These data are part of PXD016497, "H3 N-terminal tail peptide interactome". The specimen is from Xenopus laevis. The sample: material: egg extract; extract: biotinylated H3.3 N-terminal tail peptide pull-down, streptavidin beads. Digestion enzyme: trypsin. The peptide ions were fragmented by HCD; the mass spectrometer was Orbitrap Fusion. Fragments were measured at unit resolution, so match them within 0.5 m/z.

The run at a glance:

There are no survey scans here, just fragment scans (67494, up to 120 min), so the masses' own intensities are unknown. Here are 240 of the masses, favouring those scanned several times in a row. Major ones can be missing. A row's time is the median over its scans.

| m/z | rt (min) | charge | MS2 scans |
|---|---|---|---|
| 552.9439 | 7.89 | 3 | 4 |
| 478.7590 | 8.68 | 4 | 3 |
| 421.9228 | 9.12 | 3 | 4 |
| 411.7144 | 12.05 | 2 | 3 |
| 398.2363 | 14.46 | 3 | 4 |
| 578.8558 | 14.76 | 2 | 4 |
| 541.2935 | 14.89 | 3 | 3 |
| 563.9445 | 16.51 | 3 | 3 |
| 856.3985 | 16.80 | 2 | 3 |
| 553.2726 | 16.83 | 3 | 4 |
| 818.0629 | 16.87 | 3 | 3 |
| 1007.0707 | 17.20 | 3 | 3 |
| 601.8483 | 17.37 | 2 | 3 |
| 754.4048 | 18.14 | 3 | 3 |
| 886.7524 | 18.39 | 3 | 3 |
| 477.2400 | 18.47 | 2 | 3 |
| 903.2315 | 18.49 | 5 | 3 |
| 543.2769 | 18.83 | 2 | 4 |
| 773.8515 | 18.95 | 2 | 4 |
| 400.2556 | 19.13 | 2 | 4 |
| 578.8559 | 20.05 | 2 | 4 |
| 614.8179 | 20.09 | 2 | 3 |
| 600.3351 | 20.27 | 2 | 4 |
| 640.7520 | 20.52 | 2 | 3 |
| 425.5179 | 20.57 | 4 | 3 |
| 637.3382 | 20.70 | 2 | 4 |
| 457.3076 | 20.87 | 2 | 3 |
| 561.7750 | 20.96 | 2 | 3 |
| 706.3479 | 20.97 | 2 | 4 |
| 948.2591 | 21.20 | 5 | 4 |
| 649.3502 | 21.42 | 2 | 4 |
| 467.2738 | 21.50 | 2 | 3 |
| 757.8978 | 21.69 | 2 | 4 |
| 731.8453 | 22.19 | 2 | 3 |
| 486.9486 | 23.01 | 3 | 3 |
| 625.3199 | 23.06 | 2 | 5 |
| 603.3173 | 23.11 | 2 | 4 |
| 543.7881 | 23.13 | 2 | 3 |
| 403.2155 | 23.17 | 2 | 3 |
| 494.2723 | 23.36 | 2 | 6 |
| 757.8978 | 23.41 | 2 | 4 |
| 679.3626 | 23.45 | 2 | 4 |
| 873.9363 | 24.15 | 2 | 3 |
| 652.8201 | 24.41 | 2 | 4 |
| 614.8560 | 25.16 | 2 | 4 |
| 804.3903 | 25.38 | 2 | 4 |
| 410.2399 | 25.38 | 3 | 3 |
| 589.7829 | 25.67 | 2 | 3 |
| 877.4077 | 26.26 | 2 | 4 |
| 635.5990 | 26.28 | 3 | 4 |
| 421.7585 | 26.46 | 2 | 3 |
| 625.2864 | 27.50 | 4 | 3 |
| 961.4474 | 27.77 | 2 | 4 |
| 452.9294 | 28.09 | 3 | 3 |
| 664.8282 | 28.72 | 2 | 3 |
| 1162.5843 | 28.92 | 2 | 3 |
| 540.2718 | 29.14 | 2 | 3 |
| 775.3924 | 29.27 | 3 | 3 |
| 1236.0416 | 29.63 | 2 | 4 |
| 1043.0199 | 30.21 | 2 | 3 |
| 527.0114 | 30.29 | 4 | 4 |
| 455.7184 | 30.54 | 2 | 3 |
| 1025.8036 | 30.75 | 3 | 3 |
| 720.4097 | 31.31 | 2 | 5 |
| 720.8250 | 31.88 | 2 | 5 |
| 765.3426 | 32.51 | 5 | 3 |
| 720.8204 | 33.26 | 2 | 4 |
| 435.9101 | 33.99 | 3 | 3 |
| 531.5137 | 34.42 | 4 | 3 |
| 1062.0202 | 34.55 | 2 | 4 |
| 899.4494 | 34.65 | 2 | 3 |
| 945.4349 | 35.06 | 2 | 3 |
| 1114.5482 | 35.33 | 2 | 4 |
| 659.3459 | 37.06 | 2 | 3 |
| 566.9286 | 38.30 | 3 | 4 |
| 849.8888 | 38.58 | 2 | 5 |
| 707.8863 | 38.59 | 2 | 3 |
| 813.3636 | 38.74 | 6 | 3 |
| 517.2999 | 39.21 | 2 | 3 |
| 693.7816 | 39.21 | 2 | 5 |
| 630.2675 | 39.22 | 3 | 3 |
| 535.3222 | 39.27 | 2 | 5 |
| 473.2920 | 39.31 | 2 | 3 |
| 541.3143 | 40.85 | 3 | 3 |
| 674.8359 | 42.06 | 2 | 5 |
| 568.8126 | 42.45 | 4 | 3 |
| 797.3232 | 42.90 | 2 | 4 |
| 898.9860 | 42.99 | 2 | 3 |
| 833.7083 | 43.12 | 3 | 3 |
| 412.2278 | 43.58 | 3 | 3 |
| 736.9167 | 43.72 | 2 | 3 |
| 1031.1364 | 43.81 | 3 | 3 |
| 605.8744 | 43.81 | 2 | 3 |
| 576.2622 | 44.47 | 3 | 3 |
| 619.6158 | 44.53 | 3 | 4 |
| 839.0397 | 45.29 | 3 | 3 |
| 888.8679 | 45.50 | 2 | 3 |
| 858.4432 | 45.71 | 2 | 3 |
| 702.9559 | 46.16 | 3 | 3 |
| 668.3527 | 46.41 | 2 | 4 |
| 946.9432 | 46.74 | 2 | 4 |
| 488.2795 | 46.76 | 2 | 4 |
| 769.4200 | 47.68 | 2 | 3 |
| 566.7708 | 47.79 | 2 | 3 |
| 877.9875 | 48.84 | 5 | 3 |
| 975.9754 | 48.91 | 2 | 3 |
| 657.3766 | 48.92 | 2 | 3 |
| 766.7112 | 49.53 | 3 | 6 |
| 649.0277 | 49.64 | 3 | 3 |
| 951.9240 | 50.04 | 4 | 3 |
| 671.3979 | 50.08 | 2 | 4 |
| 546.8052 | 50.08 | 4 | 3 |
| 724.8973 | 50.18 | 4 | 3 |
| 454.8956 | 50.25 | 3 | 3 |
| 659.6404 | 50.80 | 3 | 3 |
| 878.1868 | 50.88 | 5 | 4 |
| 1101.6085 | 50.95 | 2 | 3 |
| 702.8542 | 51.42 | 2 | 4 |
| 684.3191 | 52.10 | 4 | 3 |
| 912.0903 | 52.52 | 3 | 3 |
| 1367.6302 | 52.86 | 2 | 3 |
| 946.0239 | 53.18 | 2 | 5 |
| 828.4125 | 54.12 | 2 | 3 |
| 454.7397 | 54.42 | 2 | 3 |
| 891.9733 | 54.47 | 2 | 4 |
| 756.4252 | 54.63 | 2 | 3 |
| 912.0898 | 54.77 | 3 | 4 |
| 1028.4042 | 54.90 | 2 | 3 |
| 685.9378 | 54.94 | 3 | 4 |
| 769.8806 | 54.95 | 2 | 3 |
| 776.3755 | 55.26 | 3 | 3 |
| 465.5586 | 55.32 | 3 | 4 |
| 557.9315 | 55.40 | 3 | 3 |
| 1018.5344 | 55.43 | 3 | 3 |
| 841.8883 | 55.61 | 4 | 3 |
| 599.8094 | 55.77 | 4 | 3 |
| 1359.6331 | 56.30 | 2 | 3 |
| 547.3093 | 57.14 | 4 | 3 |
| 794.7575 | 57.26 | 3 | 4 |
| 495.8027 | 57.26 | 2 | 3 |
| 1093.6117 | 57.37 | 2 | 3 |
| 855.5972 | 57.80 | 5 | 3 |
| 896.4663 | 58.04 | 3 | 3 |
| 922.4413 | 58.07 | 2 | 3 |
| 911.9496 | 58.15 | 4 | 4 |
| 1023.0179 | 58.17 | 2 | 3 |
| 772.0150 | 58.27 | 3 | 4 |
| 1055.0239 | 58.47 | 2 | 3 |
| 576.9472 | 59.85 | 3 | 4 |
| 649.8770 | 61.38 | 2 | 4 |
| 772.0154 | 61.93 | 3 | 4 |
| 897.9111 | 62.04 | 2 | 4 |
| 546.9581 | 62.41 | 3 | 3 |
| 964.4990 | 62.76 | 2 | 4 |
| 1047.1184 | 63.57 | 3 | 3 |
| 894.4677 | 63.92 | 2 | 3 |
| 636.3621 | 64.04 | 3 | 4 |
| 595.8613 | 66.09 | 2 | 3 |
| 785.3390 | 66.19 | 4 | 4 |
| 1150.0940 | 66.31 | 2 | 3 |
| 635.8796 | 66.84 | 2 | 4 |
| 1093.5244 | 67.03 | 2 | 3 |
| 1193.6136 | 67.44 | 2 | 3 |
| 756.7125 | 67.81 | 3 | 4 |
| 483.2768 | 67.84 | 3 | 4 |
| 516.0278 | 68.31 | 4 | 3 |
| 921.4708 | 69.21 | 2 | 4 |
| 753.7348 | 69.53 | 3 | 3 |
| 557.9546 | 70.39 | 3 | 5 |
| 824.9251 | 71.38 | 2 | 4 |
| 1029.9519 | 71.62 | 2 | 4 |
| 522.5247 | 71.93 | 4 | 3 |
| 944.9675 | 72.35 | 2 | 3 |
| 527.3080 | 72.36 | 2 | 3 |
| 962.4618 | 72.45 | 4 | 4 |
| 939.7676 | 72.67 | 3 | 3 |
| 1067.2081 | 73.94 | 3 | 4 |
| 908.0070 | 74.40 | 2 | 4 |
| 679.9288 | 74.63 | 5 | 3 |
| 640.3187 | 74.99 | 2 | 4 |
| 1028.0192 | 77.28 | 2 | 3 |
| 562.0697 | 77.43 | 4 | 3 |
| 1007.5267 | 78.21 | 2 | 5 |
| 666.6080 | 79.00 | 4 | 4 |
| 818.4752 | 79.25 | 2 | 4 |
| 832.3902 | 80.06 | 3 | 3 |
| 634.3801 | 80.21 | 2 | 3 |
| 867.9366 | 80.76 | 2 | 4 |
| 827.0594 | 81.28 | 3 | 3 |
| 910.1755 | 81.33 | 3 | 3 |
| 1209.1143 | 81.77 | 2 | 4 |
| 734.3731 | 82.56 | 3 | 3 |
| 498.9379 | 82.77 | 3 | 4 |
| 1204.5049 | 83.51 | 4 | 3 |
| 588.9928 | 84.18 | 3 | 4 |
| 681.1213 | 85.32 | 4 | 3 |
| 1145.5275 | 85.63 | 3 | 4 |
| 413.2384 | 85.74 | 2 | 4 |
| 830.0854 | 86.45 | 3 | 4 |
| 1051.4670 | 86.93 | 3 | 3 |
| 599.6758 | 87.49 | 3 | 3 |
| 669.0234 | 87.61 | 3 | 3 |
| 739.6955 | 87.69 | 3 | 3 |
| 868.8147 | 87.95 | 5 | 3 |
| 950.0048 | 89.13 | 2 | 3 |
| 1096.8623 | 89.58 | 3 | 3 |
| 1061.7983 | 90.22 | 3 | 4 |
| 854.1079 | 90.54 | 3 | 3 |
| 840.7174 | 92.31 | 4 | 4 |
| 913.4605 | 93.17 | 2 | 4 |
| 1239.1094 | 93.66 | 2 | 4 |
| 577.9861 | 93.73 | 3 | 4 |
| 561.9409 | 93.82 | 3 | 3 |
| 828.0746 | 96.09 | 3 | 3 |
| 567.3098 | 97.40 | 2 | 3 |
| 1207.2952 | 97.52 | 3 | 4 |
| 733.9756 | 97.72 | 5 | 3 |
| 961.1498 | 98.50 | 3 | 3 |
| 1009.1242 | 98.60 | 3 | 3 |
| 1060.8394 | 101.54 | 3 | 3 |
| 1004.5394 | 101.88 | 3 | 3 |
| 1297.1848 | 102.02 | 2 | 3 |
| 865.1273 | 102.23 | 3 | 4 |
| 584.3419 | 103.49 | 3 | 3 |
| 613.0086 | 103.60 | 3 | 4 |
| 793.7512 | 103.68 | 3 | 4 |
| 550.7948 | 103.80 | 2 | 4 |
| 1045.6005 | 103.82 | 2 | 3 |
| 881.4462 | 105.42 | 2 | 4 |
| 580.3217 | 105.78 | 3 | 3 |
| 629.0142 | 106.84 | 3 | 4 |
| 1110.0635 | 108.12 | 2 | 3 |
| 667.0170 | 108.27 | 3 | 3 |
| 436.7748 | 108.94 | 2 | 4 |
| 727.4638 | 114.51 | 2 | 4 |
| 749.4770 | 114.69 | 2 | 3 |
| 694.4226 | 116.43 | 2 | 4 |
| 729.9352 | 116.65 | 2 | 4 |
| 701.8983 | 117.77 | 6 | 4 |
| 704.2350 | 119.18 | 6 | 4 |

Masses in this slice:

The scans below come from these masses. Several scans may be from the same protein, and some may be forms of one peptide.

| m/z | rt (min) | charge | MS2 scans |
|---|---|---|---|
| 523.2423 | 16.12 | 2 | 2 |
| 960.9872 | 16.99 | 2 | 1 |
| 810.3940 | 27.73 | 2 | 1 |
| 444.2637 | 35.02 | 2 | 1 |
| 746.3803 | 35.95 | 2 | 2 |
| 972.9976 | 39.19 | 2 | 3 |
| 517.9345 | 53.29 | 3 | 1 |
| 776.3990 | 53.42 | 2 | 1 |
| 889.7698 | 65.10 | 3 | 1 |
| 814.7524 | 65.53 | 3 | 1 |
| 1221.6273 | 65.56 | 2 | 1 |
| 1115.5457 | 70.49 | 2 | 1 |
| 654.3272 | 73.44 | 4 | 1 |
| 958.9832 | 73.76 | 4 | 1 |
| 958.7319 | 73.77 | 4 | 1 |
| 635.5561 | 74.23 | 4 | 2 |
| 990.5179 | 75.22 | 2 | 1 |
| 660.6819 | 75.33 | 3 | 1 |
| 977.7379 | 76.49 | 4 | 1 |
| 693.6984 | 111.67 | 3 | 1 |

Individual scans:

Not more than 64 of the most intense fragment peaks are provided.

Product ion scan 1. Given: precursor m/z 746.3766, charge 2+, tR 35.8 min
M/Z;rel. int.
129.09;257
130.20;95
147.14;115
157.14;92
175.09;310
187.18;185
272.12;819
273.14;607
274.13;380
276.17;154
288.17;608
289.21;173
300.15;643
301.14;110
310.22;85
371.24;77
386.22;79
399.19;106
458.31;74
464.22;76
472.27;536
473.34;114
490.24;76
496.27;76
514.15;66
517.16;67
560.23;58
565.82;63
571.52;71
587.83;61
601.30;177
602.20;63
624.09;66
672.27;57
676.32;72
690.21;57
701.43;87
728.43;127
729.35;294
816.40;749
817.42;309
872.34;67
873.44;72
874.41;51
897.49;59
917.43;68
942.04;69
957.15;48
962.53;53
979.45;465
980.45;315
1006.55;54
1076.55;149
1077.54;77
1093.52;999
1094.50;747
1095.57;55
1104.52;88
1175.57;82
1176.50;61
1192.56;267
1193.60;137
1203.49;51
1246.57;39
Ion assignments: 157.14 is y1-H2O, 175.09 is y1, 187.18 is b2, 272.12 is a3, 276.17 is y2, 300.15 is b3, 371.24 is a4, 399.19 is b4, 472.27 is y4, 473.34 is y4 13C, 490.24 is y8++, 496.27 is b5-NH3, 587.83 is y10-H2O++, 601.30 is y5, 602.20 is y5 13C, 676.32 is b6, 729.35 is y6, 816.40 is y7, 817.42 is y7 13C, 873.44 is b8-H2O, 962.53 is y8-NH3, 979.45 is y8, 980.45 is y8 13C, 1076.55 is y9-NH3, 1077.54 is y9-NH3 13C, 1093.52 is y9, 1094.50 is y9 13C, 1175.57 is y10-NH3, 1176.50 is y10-NH3 13C, 1192.56 is y10, 1193.60 is y10 13C
ID: ADIVNYSQEPVTR [0.99]
From: Ras-related protein Rab-28 (XELAEV_18005135mg, A0A974DYU8)

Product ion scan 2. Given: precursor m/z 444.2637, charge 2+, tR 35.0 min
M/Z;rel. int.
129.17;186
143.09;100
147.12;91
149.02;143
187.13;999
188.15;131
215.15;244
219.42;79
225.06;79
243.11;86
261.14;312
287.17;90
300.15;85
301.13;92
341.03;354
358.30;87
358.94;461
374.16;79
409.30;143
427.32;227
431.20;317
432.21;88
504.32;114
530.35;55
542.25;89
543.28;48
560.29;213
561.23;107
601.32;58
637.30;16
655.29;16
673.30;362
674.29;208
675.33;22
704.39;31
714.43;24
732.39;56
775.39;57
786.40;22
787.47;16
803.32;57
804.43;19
Ion assignments: 129.17 is y1-H2O, 147.12 is y1, 187.13 is a2, 215.15 is b2, 243.11 is y3-H2O, 261.14 is y3, 300.15 is a3, 374.16 is y4, 431.20 is y5, 432.21 is y5 13C, 542.25 is y6-H2O, 560.29 is y6, 655.29 is y7-H2O, 673.30 is y7, 674.29 is y7 13C, 786.40 is y8
ID: TLIEGLGGK [0.99]
From: Poly [ADP-ribose] polymerase 1 (parp1, P31669)

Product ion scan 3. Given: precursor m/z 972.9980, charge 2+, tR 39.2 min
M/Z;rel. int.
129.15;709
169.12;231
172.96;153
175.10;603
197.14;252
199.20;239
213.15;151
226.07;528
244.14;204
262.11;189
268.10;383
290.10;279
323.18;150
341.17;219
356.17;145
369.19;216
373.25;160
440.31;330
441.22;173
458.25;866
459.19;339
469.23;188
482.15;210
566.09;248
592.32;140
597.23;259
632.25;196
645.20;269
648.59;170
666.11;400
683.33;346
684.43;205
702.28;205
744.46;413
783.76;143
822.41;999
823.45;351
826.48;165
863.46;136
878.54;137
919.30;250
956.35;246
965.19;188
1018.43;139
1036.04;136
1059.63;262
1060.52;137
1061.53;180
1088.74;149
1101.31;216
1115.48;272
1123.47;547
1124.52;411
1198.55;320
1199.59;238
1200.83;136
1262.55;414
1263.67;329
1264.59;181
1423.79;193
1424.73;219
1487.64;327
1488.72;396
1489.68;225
Ion assignments: 172.96 is y2-H2O, 244.14 is y3-H2O, 262.11 is y3, 458.25 is y5, 459.19 is y5 13C, 469.23 is b5, 597.23 is b6, 683.33 is y7, 744.46 is b14++, 822.41 is b8, 823.45 is b8 13C, 919.30 is b9, 1115.48 is b11, 1123.47 is y11, 1124.52 is y11 13C, 1262.55 is b12, 1263.67 is b12 13C, 1487.64 is b14
ID: GAKPDQPQPPVM[Oxidation]PQPVATA [0.99]
From: Small ribosomal subunit protein uS3B (rps3-b, P47835)

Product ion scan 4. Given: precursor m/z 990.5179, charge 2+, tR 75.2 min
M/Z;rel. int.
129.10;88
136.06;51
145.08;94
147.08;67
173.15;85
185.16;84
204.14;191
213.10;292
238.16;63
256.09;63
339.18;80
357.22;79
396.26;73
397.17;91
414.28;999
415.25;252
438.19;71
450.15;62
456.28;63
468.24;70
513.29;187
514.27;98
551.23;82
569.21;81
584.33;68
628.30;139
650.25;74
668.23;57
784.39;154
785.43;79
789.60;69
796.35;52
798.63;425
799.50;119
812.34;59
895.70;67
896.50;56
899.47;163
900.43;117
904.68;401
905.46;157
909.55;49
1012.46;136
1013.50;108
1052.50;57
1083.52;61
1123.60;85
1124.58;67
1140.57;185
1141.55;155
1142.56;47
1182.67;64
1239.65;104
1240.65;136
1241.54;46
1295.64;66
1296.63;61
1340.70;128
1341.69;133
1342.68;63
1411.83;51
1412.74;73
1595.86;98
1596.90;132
Ion assignments: 129.10 is y1-H2O, 145.08 is a2, 147.08 is y1, 173.15 is b2, 204.14 is y2, 357.22 is a4, 396.26 is y4-H2O, 397.17 is y4-NH3, 414.28 is y4, 415.25 is y4 13C, 513.29 is y5, 551.23 is b6-H2O, 569.21 is b6, 628.30 is y6, 784.39 is y8, 785.43 is y8 13C, 798.63 is y16++, 812.34 is a9, 899.47 is y9, 900.43 is y9 13C, 904.68 is y18++, 1012.46 is y10, 1013.50 is y10 13C, 1123.60 is y11-NH3, 1124.58 is y11-NH3 13C, 1140.57 is y11, 1141.55 is y11 13C, 1239.65 is y12, 1340.70 is y13, 1341.69 is y13 13C, 1411.83 is y14, 1595.86 is y16
ID: TAPDPSATVQLDGVDVPLGK [0.99]
From: Poly [ADP-ribose] polymerase 1 (parp1, P31669)

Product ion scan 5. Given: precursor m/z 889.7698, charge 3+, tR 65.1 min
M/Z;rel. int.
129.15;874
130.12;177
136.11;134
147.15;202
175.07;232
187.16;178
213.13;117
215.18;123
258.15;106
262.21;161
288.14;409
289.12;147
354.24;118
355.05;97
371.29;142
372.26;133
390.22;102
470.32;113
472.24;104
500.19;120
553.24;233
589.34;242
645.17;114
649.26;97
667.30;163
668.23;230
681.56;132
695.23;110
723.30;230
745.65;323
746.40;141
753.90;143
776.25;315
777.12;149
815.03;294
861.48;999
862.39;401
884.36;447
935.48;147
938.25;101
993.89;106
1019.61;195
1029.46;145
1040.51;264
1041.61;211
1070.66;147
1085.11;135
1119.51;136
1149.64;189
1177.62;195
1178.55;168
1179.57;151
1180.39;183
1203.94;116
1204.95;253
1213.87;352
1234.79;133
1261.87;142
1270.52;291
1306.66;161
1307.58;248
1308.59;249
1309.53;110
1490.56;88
Ion assignments: 129.15 is y1-H2O, 136.11 is immonium Y, 147.15 is y1, 262.21 is y2, 354.24 is b3-NH3, 371.29 is b3, 390.22 is y3, 500.19 is b4, 553.24 is y4, 589.34 is b10++ or y9++, 668.23 is b17+++, 681.56 is b12++, 745.65 is b13++ or y12++, 935.48 is b16-H2O++, 1040.51 is y8, 1041.61 is y8 13C, 1177.62 is y9, 1178.55 is y9 13C, 1203.94 is b20++, 1213.87 is y20++, 1270.52 is y21++, 1306.66 is y10
ID: KLEEMSSKEDAIEHFLNLYQDK [0.99]
From: Poly [ADP-ribose] polymerase 1 (parp1, P31669)

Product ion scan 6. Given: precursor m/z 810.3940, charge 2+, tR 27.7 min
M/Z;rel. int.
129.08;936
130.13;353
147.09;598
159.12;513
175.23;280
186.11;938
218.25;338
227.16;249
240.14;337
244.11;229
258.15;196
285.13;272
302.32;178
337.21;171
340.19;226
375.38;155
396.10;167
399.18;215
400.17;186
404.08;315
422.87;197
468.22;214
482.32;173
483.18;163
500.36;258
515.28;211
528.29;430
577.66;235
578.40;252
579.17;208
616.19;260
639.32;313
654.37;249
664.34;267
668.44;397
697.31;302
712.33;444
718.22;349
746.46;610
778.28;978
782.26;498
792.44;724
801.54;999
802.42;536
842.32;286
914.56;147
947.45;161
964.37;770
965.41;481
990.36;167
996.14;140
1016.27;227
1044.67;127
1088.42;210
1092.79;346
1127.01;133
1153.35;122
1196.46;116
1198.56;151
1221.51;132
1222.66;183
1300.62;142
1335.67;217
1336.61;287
Ion assignments: 129.08 is y1-H2O, 147.09 is y1, 159.12 is immonium W, 186.11 is b2, 218.25 is y2, 285.13 is b3, 399.18 is b4, 404.08 is y3, 500.36 is a5, 528.29 is b5, 578.40 is y5, 639.32 is b6-NH3, 668.44 is y11++, 718.22 is y12++, 778.28 is y7, 801.54 is precursor-H2O++, 842.32 is b7, 947.45 is y8-NH3, 964.37 is y8, 965.41 is y8 13C, 1092.79 is y9, 1198.56 is b11-H2O, 1221.51 is y10, 1335.67 is y11
ID: ANVNEKWAESSWAK [0.99]
From: Large ribosomal subunit protein eL14 (LOC121394610, A0A1L8FWH1)

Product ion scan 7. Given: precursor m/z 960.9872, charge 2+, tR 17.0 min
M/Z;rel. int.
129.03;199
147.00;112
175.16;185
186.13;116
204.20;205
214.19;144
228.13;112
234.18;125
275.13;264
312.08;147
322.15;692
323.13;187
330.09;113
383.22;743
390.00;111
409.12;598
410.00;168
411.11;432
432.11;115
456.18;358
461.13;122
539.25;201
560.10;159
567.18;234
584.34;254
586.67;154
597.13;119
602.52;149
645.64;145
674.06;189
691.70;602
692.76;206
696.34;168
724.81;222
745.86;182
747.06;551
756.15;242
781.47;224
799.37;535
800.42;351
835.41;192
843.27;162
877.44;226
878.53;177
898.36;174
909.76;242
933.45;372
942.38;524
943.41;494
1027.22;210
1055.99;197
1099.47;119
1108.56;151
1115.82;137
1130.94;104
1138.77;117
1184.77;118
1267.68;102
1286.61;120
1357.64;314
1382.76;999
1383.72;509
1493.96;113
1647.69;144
Ion assignments: 129.03 is y1-H2O, 147.00 is y1, 186.13 is y2-H2O, 204.20 is y2, 275.13 is y3, 312.08 is b3, 383.22 is a4, 411.11 is b4, 539.25 is b5, 691.70 is y14++, 747.06 is y15-H2O++, 756.15 is y15++, 781.47 is y9-H2O, 799.37 is y9, 800.42 is y9 13C, 1184.77 is y12, 1267.68 is y13-H2O, 1382.76 is y14, 1383.72 is y14 13C
ID: [Gln->pyro-Glu]-QEAVQPTEKQPSSGPVAGK [0.99]
From: Poly [ADP-ribose] polymerase 1 (parp1, P31669)

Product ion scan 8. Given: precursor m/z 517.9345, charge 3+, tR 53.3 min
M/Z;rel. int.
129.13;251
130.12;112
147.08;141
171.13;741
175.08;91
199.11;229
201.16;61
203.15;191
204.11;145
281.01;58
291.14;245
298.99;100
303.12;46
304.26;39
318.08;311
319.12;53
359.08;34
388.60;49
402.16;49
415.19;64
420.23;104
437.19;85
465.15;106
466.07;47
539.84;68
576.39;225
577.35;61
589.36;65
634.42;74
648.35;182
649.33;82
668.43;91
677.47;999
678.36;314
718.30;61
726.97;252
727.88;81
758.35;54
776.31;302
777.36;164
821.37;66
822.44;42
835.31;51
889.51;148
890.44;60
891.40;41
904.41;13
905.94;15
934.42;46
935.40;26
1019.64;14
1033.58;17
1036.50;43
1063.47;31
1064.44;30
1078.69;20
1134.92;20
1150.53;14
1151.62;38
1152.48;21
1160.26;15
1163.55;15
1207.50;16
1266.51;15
Ion assignments: 129.13 is y1-H2O, 147.08 is y1, 171.13 is a2, 199.11 is b2, 204.11 is y2, 291.14 is y3, 402.16 is y4-H2O, 420.23 is y4, 576.39 is y10++, 648.35 is y6, 649.33 is y6 13C, 668.43 is y12-H2O++, 677.47 is y12++, 726.97 is y13++, 776.31 is b7 or y7, 889.51 is y8, 890.44 is y8 13C, 904.41 is b8, 1033.58 is b9, 1036.50 is y9, 1151.62 is y10, 1152.48 is y10 13C, 1266.51 is y11
ID: VVSDDFLKEVESGK [0.99]
From: Poly [ADP-ribose] polymerase 1 (parp1, P31669)

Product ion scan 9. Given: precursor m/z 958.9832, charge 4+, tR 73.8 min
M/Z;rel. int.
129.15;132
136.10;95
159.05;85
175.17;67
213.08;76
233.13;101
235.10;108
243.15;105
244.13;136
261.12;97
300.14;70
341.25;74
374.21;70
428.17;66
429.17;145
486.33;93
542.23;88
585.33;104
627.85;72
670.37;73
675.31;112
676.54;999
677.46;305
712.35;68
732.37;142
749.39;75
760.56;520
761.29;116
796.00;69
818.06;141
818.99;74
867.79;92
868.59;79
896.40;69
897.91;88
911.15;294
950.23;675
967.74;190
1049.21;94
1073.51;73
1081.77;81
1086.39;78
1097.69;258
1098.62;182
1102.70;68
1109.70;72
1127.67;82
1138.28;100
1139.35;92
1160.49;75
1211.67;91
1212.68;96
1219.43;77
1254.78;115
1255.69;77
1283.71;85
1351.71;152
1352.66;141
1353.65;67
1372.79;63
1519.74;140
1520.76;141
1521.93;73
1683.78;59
Ion assignments: 136.10 is immonium Y, 159.05 is immonium W, 175.17 is y1, 243.15 is b2, 244.13 is y4++, 429.17 is b3, 486.33 is y4, 542.23 is b4, 585.33 is y5, 627.85 is y11++, 670.37 is b5, 676.54 is y12++, 732.37 is y20+++, 760.56 is y14++, 818.06 is y15++, 911.15 is y17++, 950.23 is b16++, 967.74 is y18++, 1049.21 is y19++, 1097.69 is y20++, 1211.67 is b10, 1254.78 is y11, 1255.69 is y11 13C, 1351.71 is y12, 1352.66 is y12 13C, 1519.74 is y14, 1520.76 is y14 13C
ID: IEWLQKNPDSPDTNPYLSVDPAPPAEEKDVPTLR picked at isotope +1 [0.95]
From: Deoxyhypusine hydroxylase (dohh, Q66KT3)

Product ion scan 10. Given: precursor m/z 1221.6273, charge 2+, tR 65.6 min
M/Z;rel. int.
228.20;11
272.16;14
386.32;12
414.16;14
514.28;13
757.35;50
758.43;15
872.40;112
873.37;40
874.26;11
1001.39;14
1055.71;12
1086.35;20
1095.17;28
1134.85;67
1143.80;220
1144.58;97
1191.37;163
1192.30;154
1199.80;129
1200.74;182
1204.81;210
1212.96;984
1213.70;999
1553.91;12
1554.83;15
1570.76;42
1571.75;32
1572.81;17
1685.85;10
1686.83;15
Ion assignments: 228.20 is b2, 272.16 is y2, 414.16 is b4, 514.28 is y4, 757.35 is b7, 758.43 is y6, 872.40 is b8, 873.37 is b8 13C, 1086.35 is b19++, 1143.80 is y20++, 1212.96 is precursor-H2O++, 1213.70 is y10, 1570.76 is y13, 1571.75 is y13 13C, 1685.85 is y14
ID: RAGELTEDEVERVVTIMQNPR [0.99]
From: Small ribosomal subunit protein uS13 (rps18.L, Q6NTT2)

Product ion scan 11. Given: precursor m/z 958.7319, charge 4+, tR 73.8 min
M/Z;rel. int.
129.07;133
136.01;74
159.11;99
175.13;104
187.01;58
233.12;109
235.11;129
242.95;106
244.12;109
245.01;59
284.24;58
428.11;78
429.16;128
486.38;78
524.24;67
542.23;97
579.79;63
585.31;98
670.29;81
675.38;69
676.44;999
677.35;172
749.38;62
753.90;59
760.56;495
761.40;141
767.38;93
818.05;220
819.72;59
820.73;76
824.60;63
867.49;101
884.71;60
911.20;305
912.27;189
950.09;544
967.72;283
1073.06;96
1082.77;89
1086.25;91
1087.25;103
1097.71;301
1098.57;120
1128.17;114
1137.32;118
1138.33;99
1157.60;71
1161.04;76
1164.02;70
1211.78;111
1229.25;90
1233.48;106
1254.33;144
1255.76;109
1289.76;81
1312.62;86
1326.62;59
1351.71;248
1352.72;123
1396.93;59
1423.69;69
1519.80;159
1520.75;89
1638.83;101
Ion assignments: 136.01 is immonium Y, 159.11 is immonium W, 175.13 is y1, 242.95 is b2, 429.16 is b3, 486.38 is y4, 524.24 is b4-H2O, 542.23 is b4, 585.31 is y5, 670.29 is b5, 676.44 is y12++, 760.56 is y14++, 818.05 is y15++, 819.72 is b14++, 867.49 is y16++, 911.20 is y17++, 950.09 is b16++, 967.72 is y18++, 1097.71 is y20++, 1157.60 is y10, 1211.78 is b10, 1289.76 is b23++, 1351.71 is y12, 1352.72 is y12 13C, 1423.69 is b12, 1519.80 is y14, 1520.75 is y14 13C, 1638.83 is b14
ID: IEWLQKNPDSPDTNPYLSVDPAPPAEEKDVPTLR [0.99]
From: Deoxyhypusine hydroxylase (dohh, Q66KT3)

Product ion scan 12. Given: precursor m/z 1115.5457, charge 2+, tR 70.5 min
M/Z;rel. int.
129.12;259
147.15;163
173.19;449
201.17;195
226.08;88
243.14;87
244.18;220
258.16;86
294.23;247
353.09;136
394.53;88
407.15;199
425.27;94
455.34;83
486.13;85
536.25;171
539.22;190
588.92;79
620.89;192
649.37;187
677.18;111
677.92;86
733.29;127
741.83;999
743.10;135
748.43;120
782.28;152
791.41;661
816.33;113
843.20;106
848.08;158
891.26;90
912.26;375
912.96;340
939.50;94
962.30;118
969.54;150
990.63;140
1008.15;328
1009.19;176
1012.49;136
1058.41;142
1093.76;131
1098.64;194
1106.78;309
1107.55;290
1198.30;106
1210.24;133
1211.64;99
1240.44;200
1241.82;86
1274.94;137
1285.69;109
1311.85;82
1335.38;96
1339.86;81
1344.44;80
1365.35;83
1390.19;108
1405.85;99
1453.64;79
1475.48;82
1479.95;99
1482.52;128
Ion assignments: 129.12 is y1-H2O, 147.15 is y1, 294.23 is y2, 353.09 is b3, 407.15 is b4-NH3 or y3, 536.25 is y4, 539.22 is b5, 620.89 is b11++, 649.37 is y5, 741.83 is b13++, 748.43 is y6, 791.41 is b14++, 848.08 is b15++, 891.26 is b8, 912.26 is b16++, 939.50 is y16++, 962.30 is b9, 990.63 is y8, 1008.15 is y17++, 1058.41 is y18++, 1106.78 is precursor-H2O++, 1240.44 is b11, 1453.64 is y12, 1482.52 is b13
ID: NTHADTHNAYDLEVLEIFK [0.99]
From: Poly [ADP-ribose] polymerase 1 (parp1, P31669)

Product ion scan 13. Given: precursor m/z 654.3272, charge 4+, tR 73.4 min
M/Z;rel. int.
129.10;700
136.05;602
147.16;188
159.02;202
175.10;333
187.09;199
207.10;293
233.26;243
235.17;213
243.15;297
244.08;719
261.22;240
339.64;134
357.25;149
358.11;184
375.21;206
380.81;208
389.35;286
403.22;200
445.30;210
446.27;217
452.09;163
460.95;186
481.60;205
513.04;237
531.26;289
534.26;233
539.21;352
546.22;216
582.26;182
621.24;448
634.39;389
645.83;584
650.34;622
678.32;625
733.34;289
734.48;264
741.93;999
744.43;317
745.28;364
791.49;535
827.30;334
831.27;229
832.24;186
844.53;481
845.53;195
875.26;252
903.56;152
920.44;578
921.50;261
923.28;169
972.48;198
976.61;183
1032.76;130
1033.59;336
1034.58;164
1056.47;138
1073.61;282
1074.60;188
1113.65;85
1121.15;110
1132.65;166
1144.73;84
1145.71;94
Compared with scan 12, the neutral mass is about 384.20 Da heavier. Shared peaks include that scan's b5, b11++ and b13++. Moved by the same mass: that scan's y1 to 531.26 (y4 here), y2 to 678.32 (y5 here), y4 to 920.44 (y7 here), y5 to 1033.59 (y8 here), y6 to 1132.65 (y9 here).
Ion assignments: 136.05 is immonium Y, 175.10 is y1, 339.64 is y5++, 389.35 is b7++, 403.22 is y3, 446.27 is b8++, 460.95 is y7++, 481.60 is b9++, 531.26 is y4, 539.21 is b5, 621.24 is b11++, 678.32 is y5, 741.93 is b13++, 745.28 is y12++, 791.49 is y6, 827.30 is y13++, 903.56 is b16-H2O++ or y7-NH3, 920.44 is y7, 921.50 is y7 13C, 1033.59 is y8, 1034.58 is y8 13C, 1132.65 is y9
ID: NTHADTHNAYDLEVLEIFKIDR [0.99]
From: Poly [ADP-ribose] polymerase 1 (parp1, P31669)

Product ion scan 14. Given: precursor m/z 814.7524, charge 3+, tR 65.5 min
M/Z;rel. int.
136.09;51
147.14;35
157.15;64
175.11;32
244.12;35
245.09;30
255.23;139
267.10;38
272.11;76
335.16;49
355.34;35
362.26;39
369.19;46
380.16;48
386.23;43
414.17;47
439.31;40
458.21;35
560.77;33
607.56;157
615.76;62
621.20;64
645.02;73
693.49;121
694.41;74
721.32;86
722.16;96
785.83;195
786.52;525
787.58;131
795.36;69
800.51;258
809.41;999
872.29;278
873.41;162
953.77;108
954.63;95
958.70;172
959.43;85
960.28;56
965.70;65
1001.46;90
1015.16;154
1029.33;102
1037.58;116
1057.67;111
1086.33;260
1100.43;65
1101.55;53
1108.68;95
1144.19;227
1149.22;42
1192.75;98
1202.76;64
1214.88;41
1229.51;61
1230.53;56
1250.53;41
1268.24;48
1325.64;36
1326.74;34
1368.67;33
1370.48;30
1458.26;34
Same neutral mass as scan 10, at another charge and at about the same time. Recurring here: scan 10's b4, b8, b19++ and y2.
Ion assignments: 157.15 is y1-H2O, 175.11 is y1, 255.23 is y2-NH3 or b5-H2O++, 267.10 is b3-H2O, 272.11 is y2, 369.19 is y3-NH3, 386.23 is y3, 414.17 is b4, 607.56 is y10++, 693.49 is b12++, 721.32 is y12++, 785.83 is y13++, 872.29 is b8, 873.41 is b8 13C, 958.70 is y16++ or y8, 1001.46 is b9, 1015.16 is y17++, 1029.33 is b18++, 1057.67 is y9, 1086.33 is b19++, 1100.43 is b10, 1101.55 is b10 13C, 1229.51 is b11, 1230.53 is b11 13C, 1368.67 is b12-NH3
ID: RAGELTEDEVERVVTIMQNPR [0.99]
From: Small ribosomal subunit protein uS13 (rps18.L, Q6NTT2)

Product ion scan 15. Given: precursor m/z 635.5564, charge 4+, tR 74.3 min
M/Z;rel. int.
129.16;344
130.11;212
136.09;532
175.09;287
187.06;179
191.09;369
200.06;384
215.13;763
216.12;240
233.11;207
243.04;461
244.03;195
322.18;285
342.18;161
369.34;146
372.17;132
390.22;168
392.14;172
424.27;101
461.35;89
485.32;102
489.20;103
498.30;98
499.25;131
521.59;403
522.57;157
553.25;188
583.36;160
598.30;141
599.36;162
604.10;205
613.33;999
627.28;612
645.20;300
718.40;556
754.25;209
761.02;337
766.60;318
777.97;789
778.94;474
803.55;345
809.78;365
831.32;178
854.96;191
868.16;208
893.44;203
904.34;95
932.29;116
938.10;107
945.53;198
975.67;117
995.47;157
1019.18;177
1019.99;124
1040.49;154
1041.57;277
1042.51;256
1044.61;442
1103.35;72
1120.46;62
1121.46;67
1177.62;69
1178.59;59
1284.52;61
Relative to scan 5, this peptide measures about 128.09 Da lighter. The peaks in common include scan 5's y3, y4, y8 and y9. Moved by the same mass: scan 5's b3 to 243.04 (b2 here), b4 to 372.17 (b3 here).
Ion assignments: 129.16 is y1-H2O, 136.09 is immonium Y, 215.13 is a2, 243.04 is b2, 372.17 is b3, 390.22 is y3, 485.32 is b4-H2O, 553.25 is y4, 766.60 is y19+++, 803.55 is y13++, 809.78 is y20+++, 868.16 is y14++, 893.44 is y7, 932.29 is y15++, 975.67 is y16++, 1019.18 is y17++, 1040.49 is y8, 1103.35 is b10-NH3, 1120.46 is b10, 1177.62 is y9, 1178.59 is y9 13C
ID: LEEMSSKEDAIEHFLNLYQDK [0.99]
From: Poly [ADP-ribose] polymerase 1 (parp1, P31669)

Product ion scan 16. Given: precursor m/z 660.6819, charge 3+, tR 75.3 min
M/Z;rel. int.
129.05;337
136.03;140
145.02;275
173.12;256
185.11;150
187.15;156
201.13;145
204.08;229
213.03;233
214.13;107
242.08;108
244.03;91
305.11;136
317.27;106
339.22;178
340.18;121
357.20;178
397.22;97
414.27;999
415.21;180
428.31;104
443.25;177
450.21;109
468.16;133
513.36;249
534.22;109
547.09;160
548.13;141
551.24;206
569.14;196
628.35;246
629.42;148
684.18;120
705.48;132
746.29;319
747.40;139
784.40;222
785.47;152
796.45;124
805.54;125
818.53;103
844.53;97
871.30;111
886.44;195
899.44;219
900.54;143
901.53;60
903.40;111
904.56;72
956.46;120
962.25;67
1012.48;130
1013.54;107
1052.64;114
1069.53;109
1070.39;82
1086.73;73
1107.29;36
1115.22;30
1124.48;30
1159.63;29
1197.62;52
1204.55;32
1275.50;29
The same neutral mass as scan 4, in a different charge state and at about the same time. Shared peaks include scan 4's b6, y2, y4, y5, y6, y8, y9 and y10.
Ion assignments: 129.05 is y1-H2O, 145.02 is a2, 173.12 is b2, 204.08 is y2, 242.08 is a3, 317.27 is y3, 397.22 is y4-NH3, 414.27 is y4, 415.21 is y4 13C, 450.21 is y9++, 513.36 is y5, 551.24 is b6-H2O, 569.14 is b6, 628.35 is y6, 784.40 is y8, 899.44 is y9, 900.54 is y9 13C, 1012.48 is y10, 1013.54 is y10 13C
ID: TAPDPSATVQLDGVDVPLGK [0.99]
From: Poly [ADP-ribose] polymerase 1 (parp1, P31669)

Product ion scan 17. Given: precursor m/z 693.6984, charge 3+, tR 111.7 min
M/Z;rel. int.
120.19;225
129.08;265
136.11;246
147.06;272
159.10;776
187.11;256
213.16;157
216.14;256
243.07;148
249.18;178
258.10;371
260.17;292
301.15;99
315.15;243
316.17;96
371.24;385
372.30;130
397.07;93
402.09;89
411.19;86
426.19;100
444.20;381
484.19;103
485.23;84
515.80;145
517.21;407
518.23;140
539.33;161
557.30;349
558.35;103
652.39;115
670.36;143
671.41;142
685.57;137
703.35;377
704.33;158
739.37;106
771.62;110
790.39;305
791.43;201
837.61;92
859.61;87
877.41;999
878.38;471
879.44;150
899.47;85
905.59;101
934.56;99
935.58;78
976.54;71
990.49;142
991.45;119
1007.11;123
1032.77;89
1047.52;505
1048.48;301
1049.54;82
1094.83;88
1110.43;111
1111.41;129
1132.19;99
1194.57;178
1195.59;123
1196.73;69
Ion assignments: 120.19 is immonium F, 129.08 is y1-H2O, 147.06 is y1, 159.10 is immonium W, 187.11 is b2, 260.17 is y2, 315.15 is b3, 371.24 is y3-H2O, 372.30 is y3-H2O 13C, 426.19 is b4-H2O, 444.20 is b4, 517.21 is y5, 518.23 is y5 13C, 539.33 is b5-H2O, 557.30 is b5, 558.35 is b5 13C, 652.39 is b6-H2O, 670.36 is b6, 703.35 is y6, 704.33 is y6 13C, 739.37 is b7-H2O, 790.39 is y7, 791.43 is y7 13C, 877.41 is y8, 878.38 is y8 13C, 990.49 is y9, 1047.52 is y10, 1048.48 is y10 13C, 1194.57 is y11, 1195.59 is y11 13C
ID: SVQELLSQFGISSWGAEIK [0.99]
From: Poly [ADP-ribose] polymerase 1 (parp1, P31669)

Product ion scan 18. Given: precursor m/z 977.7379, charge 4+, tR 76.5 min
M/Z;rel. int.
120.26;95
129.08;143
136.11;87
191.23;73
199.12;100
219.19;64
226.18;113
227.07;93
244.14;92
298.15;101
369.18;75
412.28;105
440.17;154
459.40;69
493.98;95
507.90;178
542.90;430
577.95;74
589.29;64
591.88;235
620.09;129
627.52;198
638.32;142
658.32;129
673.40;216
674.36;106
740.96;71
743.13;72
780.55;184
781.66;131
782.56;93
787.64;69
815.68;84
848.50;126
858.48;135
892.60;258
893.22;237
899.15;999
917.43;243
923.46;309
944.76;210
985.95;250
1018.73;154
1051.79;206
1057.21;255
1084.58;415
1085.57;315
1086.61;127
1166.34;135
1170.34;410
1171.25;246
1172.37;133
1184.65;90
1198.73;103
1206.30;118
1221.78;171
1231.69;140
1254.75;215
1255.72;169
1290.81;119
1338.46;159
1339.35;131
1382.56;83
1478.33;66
Ion assignments: 120.26 is immonium F, 129.08 is y1-H2O, 191.23 is a2, 219.19 is b2, 298.15 is b3-H2O, 542.90 is y10++, 658.32 is b7, 673.40 is y6, 674.36 is y6 13C, 780.55 is y21+++, 858.48 is y8, 892.60 is y25+++, 944.76 is y17++, 1057.21 is y19++, 1084.58 is y10, 1085.57 is y10 13C, 1170.34 is y21++, 1231.69 is y11, 1254.75 is b36+++, 1338.46 is y25++
ID: AFPPCAAPTPIS[Phospho]PPAAPEPKPTVEETFPEGKPLTNTK [0.55]; alternatively AFPPCAAPT[Phospho]PISPPAAPEPKPTVEETFPEGKPLTNTK [0.30]
Positional isomers that this scan does not fully resolve.
From: Poly [ADP-ribose] polymerase 1 (parp1, P31669)

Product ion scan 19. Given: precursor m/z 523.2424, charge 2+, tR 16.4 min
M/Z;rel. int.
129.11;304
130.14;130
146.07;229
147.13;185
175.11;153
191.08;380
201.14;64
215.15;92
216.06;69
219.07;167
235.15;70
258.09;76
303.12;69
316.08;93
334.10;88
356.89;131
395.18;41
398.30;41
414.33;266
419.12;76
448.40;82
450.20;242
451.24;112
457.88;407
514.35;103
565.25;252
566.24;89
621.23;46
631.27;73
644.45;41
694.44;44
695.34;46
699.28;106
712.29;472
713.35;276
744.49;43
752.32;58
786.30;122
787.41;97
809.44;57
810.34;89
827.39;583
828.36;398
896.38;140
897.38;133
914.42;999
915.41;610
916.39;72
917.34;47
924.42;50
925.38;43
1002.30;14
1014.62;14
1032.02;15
Ion assignments: 129.11 is y1-H2O, 147.13 is y1, 191.08 is a2, 201.14 is b2-H2O, 219.07 is b2, 316.08 is b3-H2O, 334.10 is b3, 356.89 is y5++, 414.33 is y6++, 450.20 is y3, 457.88 is y7++, 514.35 is precursor-H2O++, 565.25 is y4, 566.24 is y4 13C, 694.44 is y5-H2O, 695.34 is y5-NH3, 712.29 is y5, 713.35 is y5 13C, 752.32 is b6, 809.44 is y6-H2O, 810.34 is y6-NH3, 827.39 is y6, 828.36 is y6 13C, 896.38 is y7-H2O, 914.42 is y7, 915.41 is y7 13C
ID: MSDFDRFK [0.99]
From: Large ribosomal subunit protein eL14 (LOC121394610, A0A1L8FWH1)

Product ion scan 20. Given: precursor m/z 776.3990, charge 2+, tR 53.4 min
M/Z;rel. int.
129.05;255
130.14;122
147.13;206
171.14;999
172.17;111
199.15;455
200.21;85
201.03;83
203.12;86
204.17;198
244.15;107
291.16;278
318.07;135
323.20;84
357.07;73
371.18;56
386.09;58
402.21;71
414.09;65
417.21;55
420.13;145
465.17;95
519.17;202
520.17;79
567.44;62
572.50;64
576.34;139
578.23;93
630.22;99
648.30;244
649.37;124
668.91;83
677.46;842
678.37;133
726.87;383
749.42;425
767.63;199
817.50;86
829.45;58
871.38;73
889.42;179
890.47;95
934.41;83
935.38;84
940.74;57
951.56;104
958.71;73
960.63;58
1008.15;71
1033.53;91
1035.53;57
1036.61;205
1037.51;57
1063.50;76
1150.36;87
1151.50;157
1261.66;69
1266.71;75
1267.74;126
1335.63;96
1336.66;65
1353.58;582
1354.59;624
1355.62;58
Same neutral mass as scan 8, in a different charge state and at about the same time. Shared peaks include scan 8's y6, y8, y9, y10, y10++, y11, y12++ and y13++.
Ion assignments: 129.05 is y1-H2O, 147.13 is y1, 171.14 is a2, 199.15 is b2, 204.17 is y2, 291.16 is y3, 402.21 is y4-H2O, 420.13 is y4, 519.17 is y5, 520.17 is y5 13C, 576.34 is y10++, 630.22 is y6-H2O, 648.30 is y6, 649.37 is y6 13C, 677.46 is y12++, 726.87 is y13++, 767.63 is precursor-H2O++, 871.38 is y8-H2O, 889.42 is y8, 890.47 is y8 13C, 1033.53 is b9, 1036.61 is y9, 1037.51 is y9 13C, 1151.50 is y10, 1261.66 is b11, 1266.71 is y11, 1335.63 is y12-H2O, 1353.58 is y12
ID: VVSDDFLKEVESGK [0.99]
From: Poly [ADP-ribose] polymerase 1 (parp1, P31669)

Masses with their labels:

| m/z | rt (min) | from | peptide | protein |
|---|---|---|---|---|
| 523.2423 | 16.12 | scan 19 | MSDFDRFK | Large ribosomal subunit protein eL14 (A0A1L8FWH1) |
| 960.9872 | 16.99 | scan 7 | [Gln->pyro-Glu]-QEAVQPTEKQPSSGPVAGK | parp1 |
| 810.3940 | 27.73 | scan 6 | ANVNEKWAESSWAK | Large ribosomal subunit protein eL14 (A0A1L8FWH1) |
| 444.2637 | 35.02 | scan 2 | TLIEGLGGK | parp1 |
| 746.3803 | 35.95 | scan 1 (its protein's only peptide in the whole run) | ADIVNYSQEPVTR | Ras-related protein Rab-28 (A0A974DYU8) (rests on one peptide) |
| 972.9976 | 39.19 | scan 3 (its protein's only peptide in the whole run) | GAKPDQPQPPVM[Oxidation]PQPVATA | rps3-b (rests on one peptide) |
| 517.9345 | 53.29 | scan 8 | VVSDDFLKEVESGK | parp1 |
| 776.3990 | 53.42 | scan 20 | VVSDDFLKEVESGK | parp1 |
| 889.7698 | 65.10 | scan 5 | KLEEMSSKEDAIEHFLNLYQDK | parp1 |
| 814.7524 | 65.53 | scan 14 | RAGELTEDEVERVVTIMQNPR | rps18.L |
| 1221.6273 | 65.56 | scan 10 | RAGELTEDEVERVVTIMQNPR | rps18.L |
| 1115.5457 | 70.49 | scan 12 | NTHADTHNAYDLEVLEIFK | parp1 |
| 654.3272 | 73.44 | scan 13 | NTHADTHNAYDLEVLEIFKIDR | parp1 |
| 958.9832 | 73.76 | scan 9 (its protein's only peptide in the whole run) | IEWLQKNPDSPDTNPYLSVDPAPPAEEKDVPTLR picked at isotope +1 | dohh (rests on one peptide) |
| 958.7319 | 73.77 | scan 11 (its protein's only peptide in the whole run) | IEWLQKNPDSPDTNPYLSVDPAPPAEEKDVPTLR | dohh (rests on one peptide) |
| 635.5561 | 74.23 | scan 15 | LEEMSSKEDAIEHFLNLYQDK | parp1 |
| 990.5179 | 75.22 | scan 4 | TAPDPSATVQLDGVDVPLGK | parp1 |
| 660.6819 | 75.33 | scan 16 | TAPDPSATVQLDGVDVPLGK | parp1 |
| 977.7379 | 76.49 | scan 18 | AFPPCAAPTPIS[Phospho]PPAAPEPKPTVEETFPEGKPLTNTK (site uncertain) | parp1 |
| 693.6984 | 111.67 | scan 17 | SVQELLSQFGISSWGAEIK | parp1 |

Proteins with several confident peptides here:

- Scans 2, 4, 5, 7, 8, 12, 13, 15, 16, 17, 18 and 20: 10 peptides of Poly [ADP-ribose] polymerase 1 (parp1, P31669). These scans cover residues 342-378, 394-402, 437-488, 583-604, 803-824 and 937-956 of its 998 residues.
- Scans 6 and 19: 2 peptides of Large ribosomal subunit protein eL14 (LOC121394610, A0A1L8FWH1). These scans cover residues 80-93 and 104-111 of its 138 residues.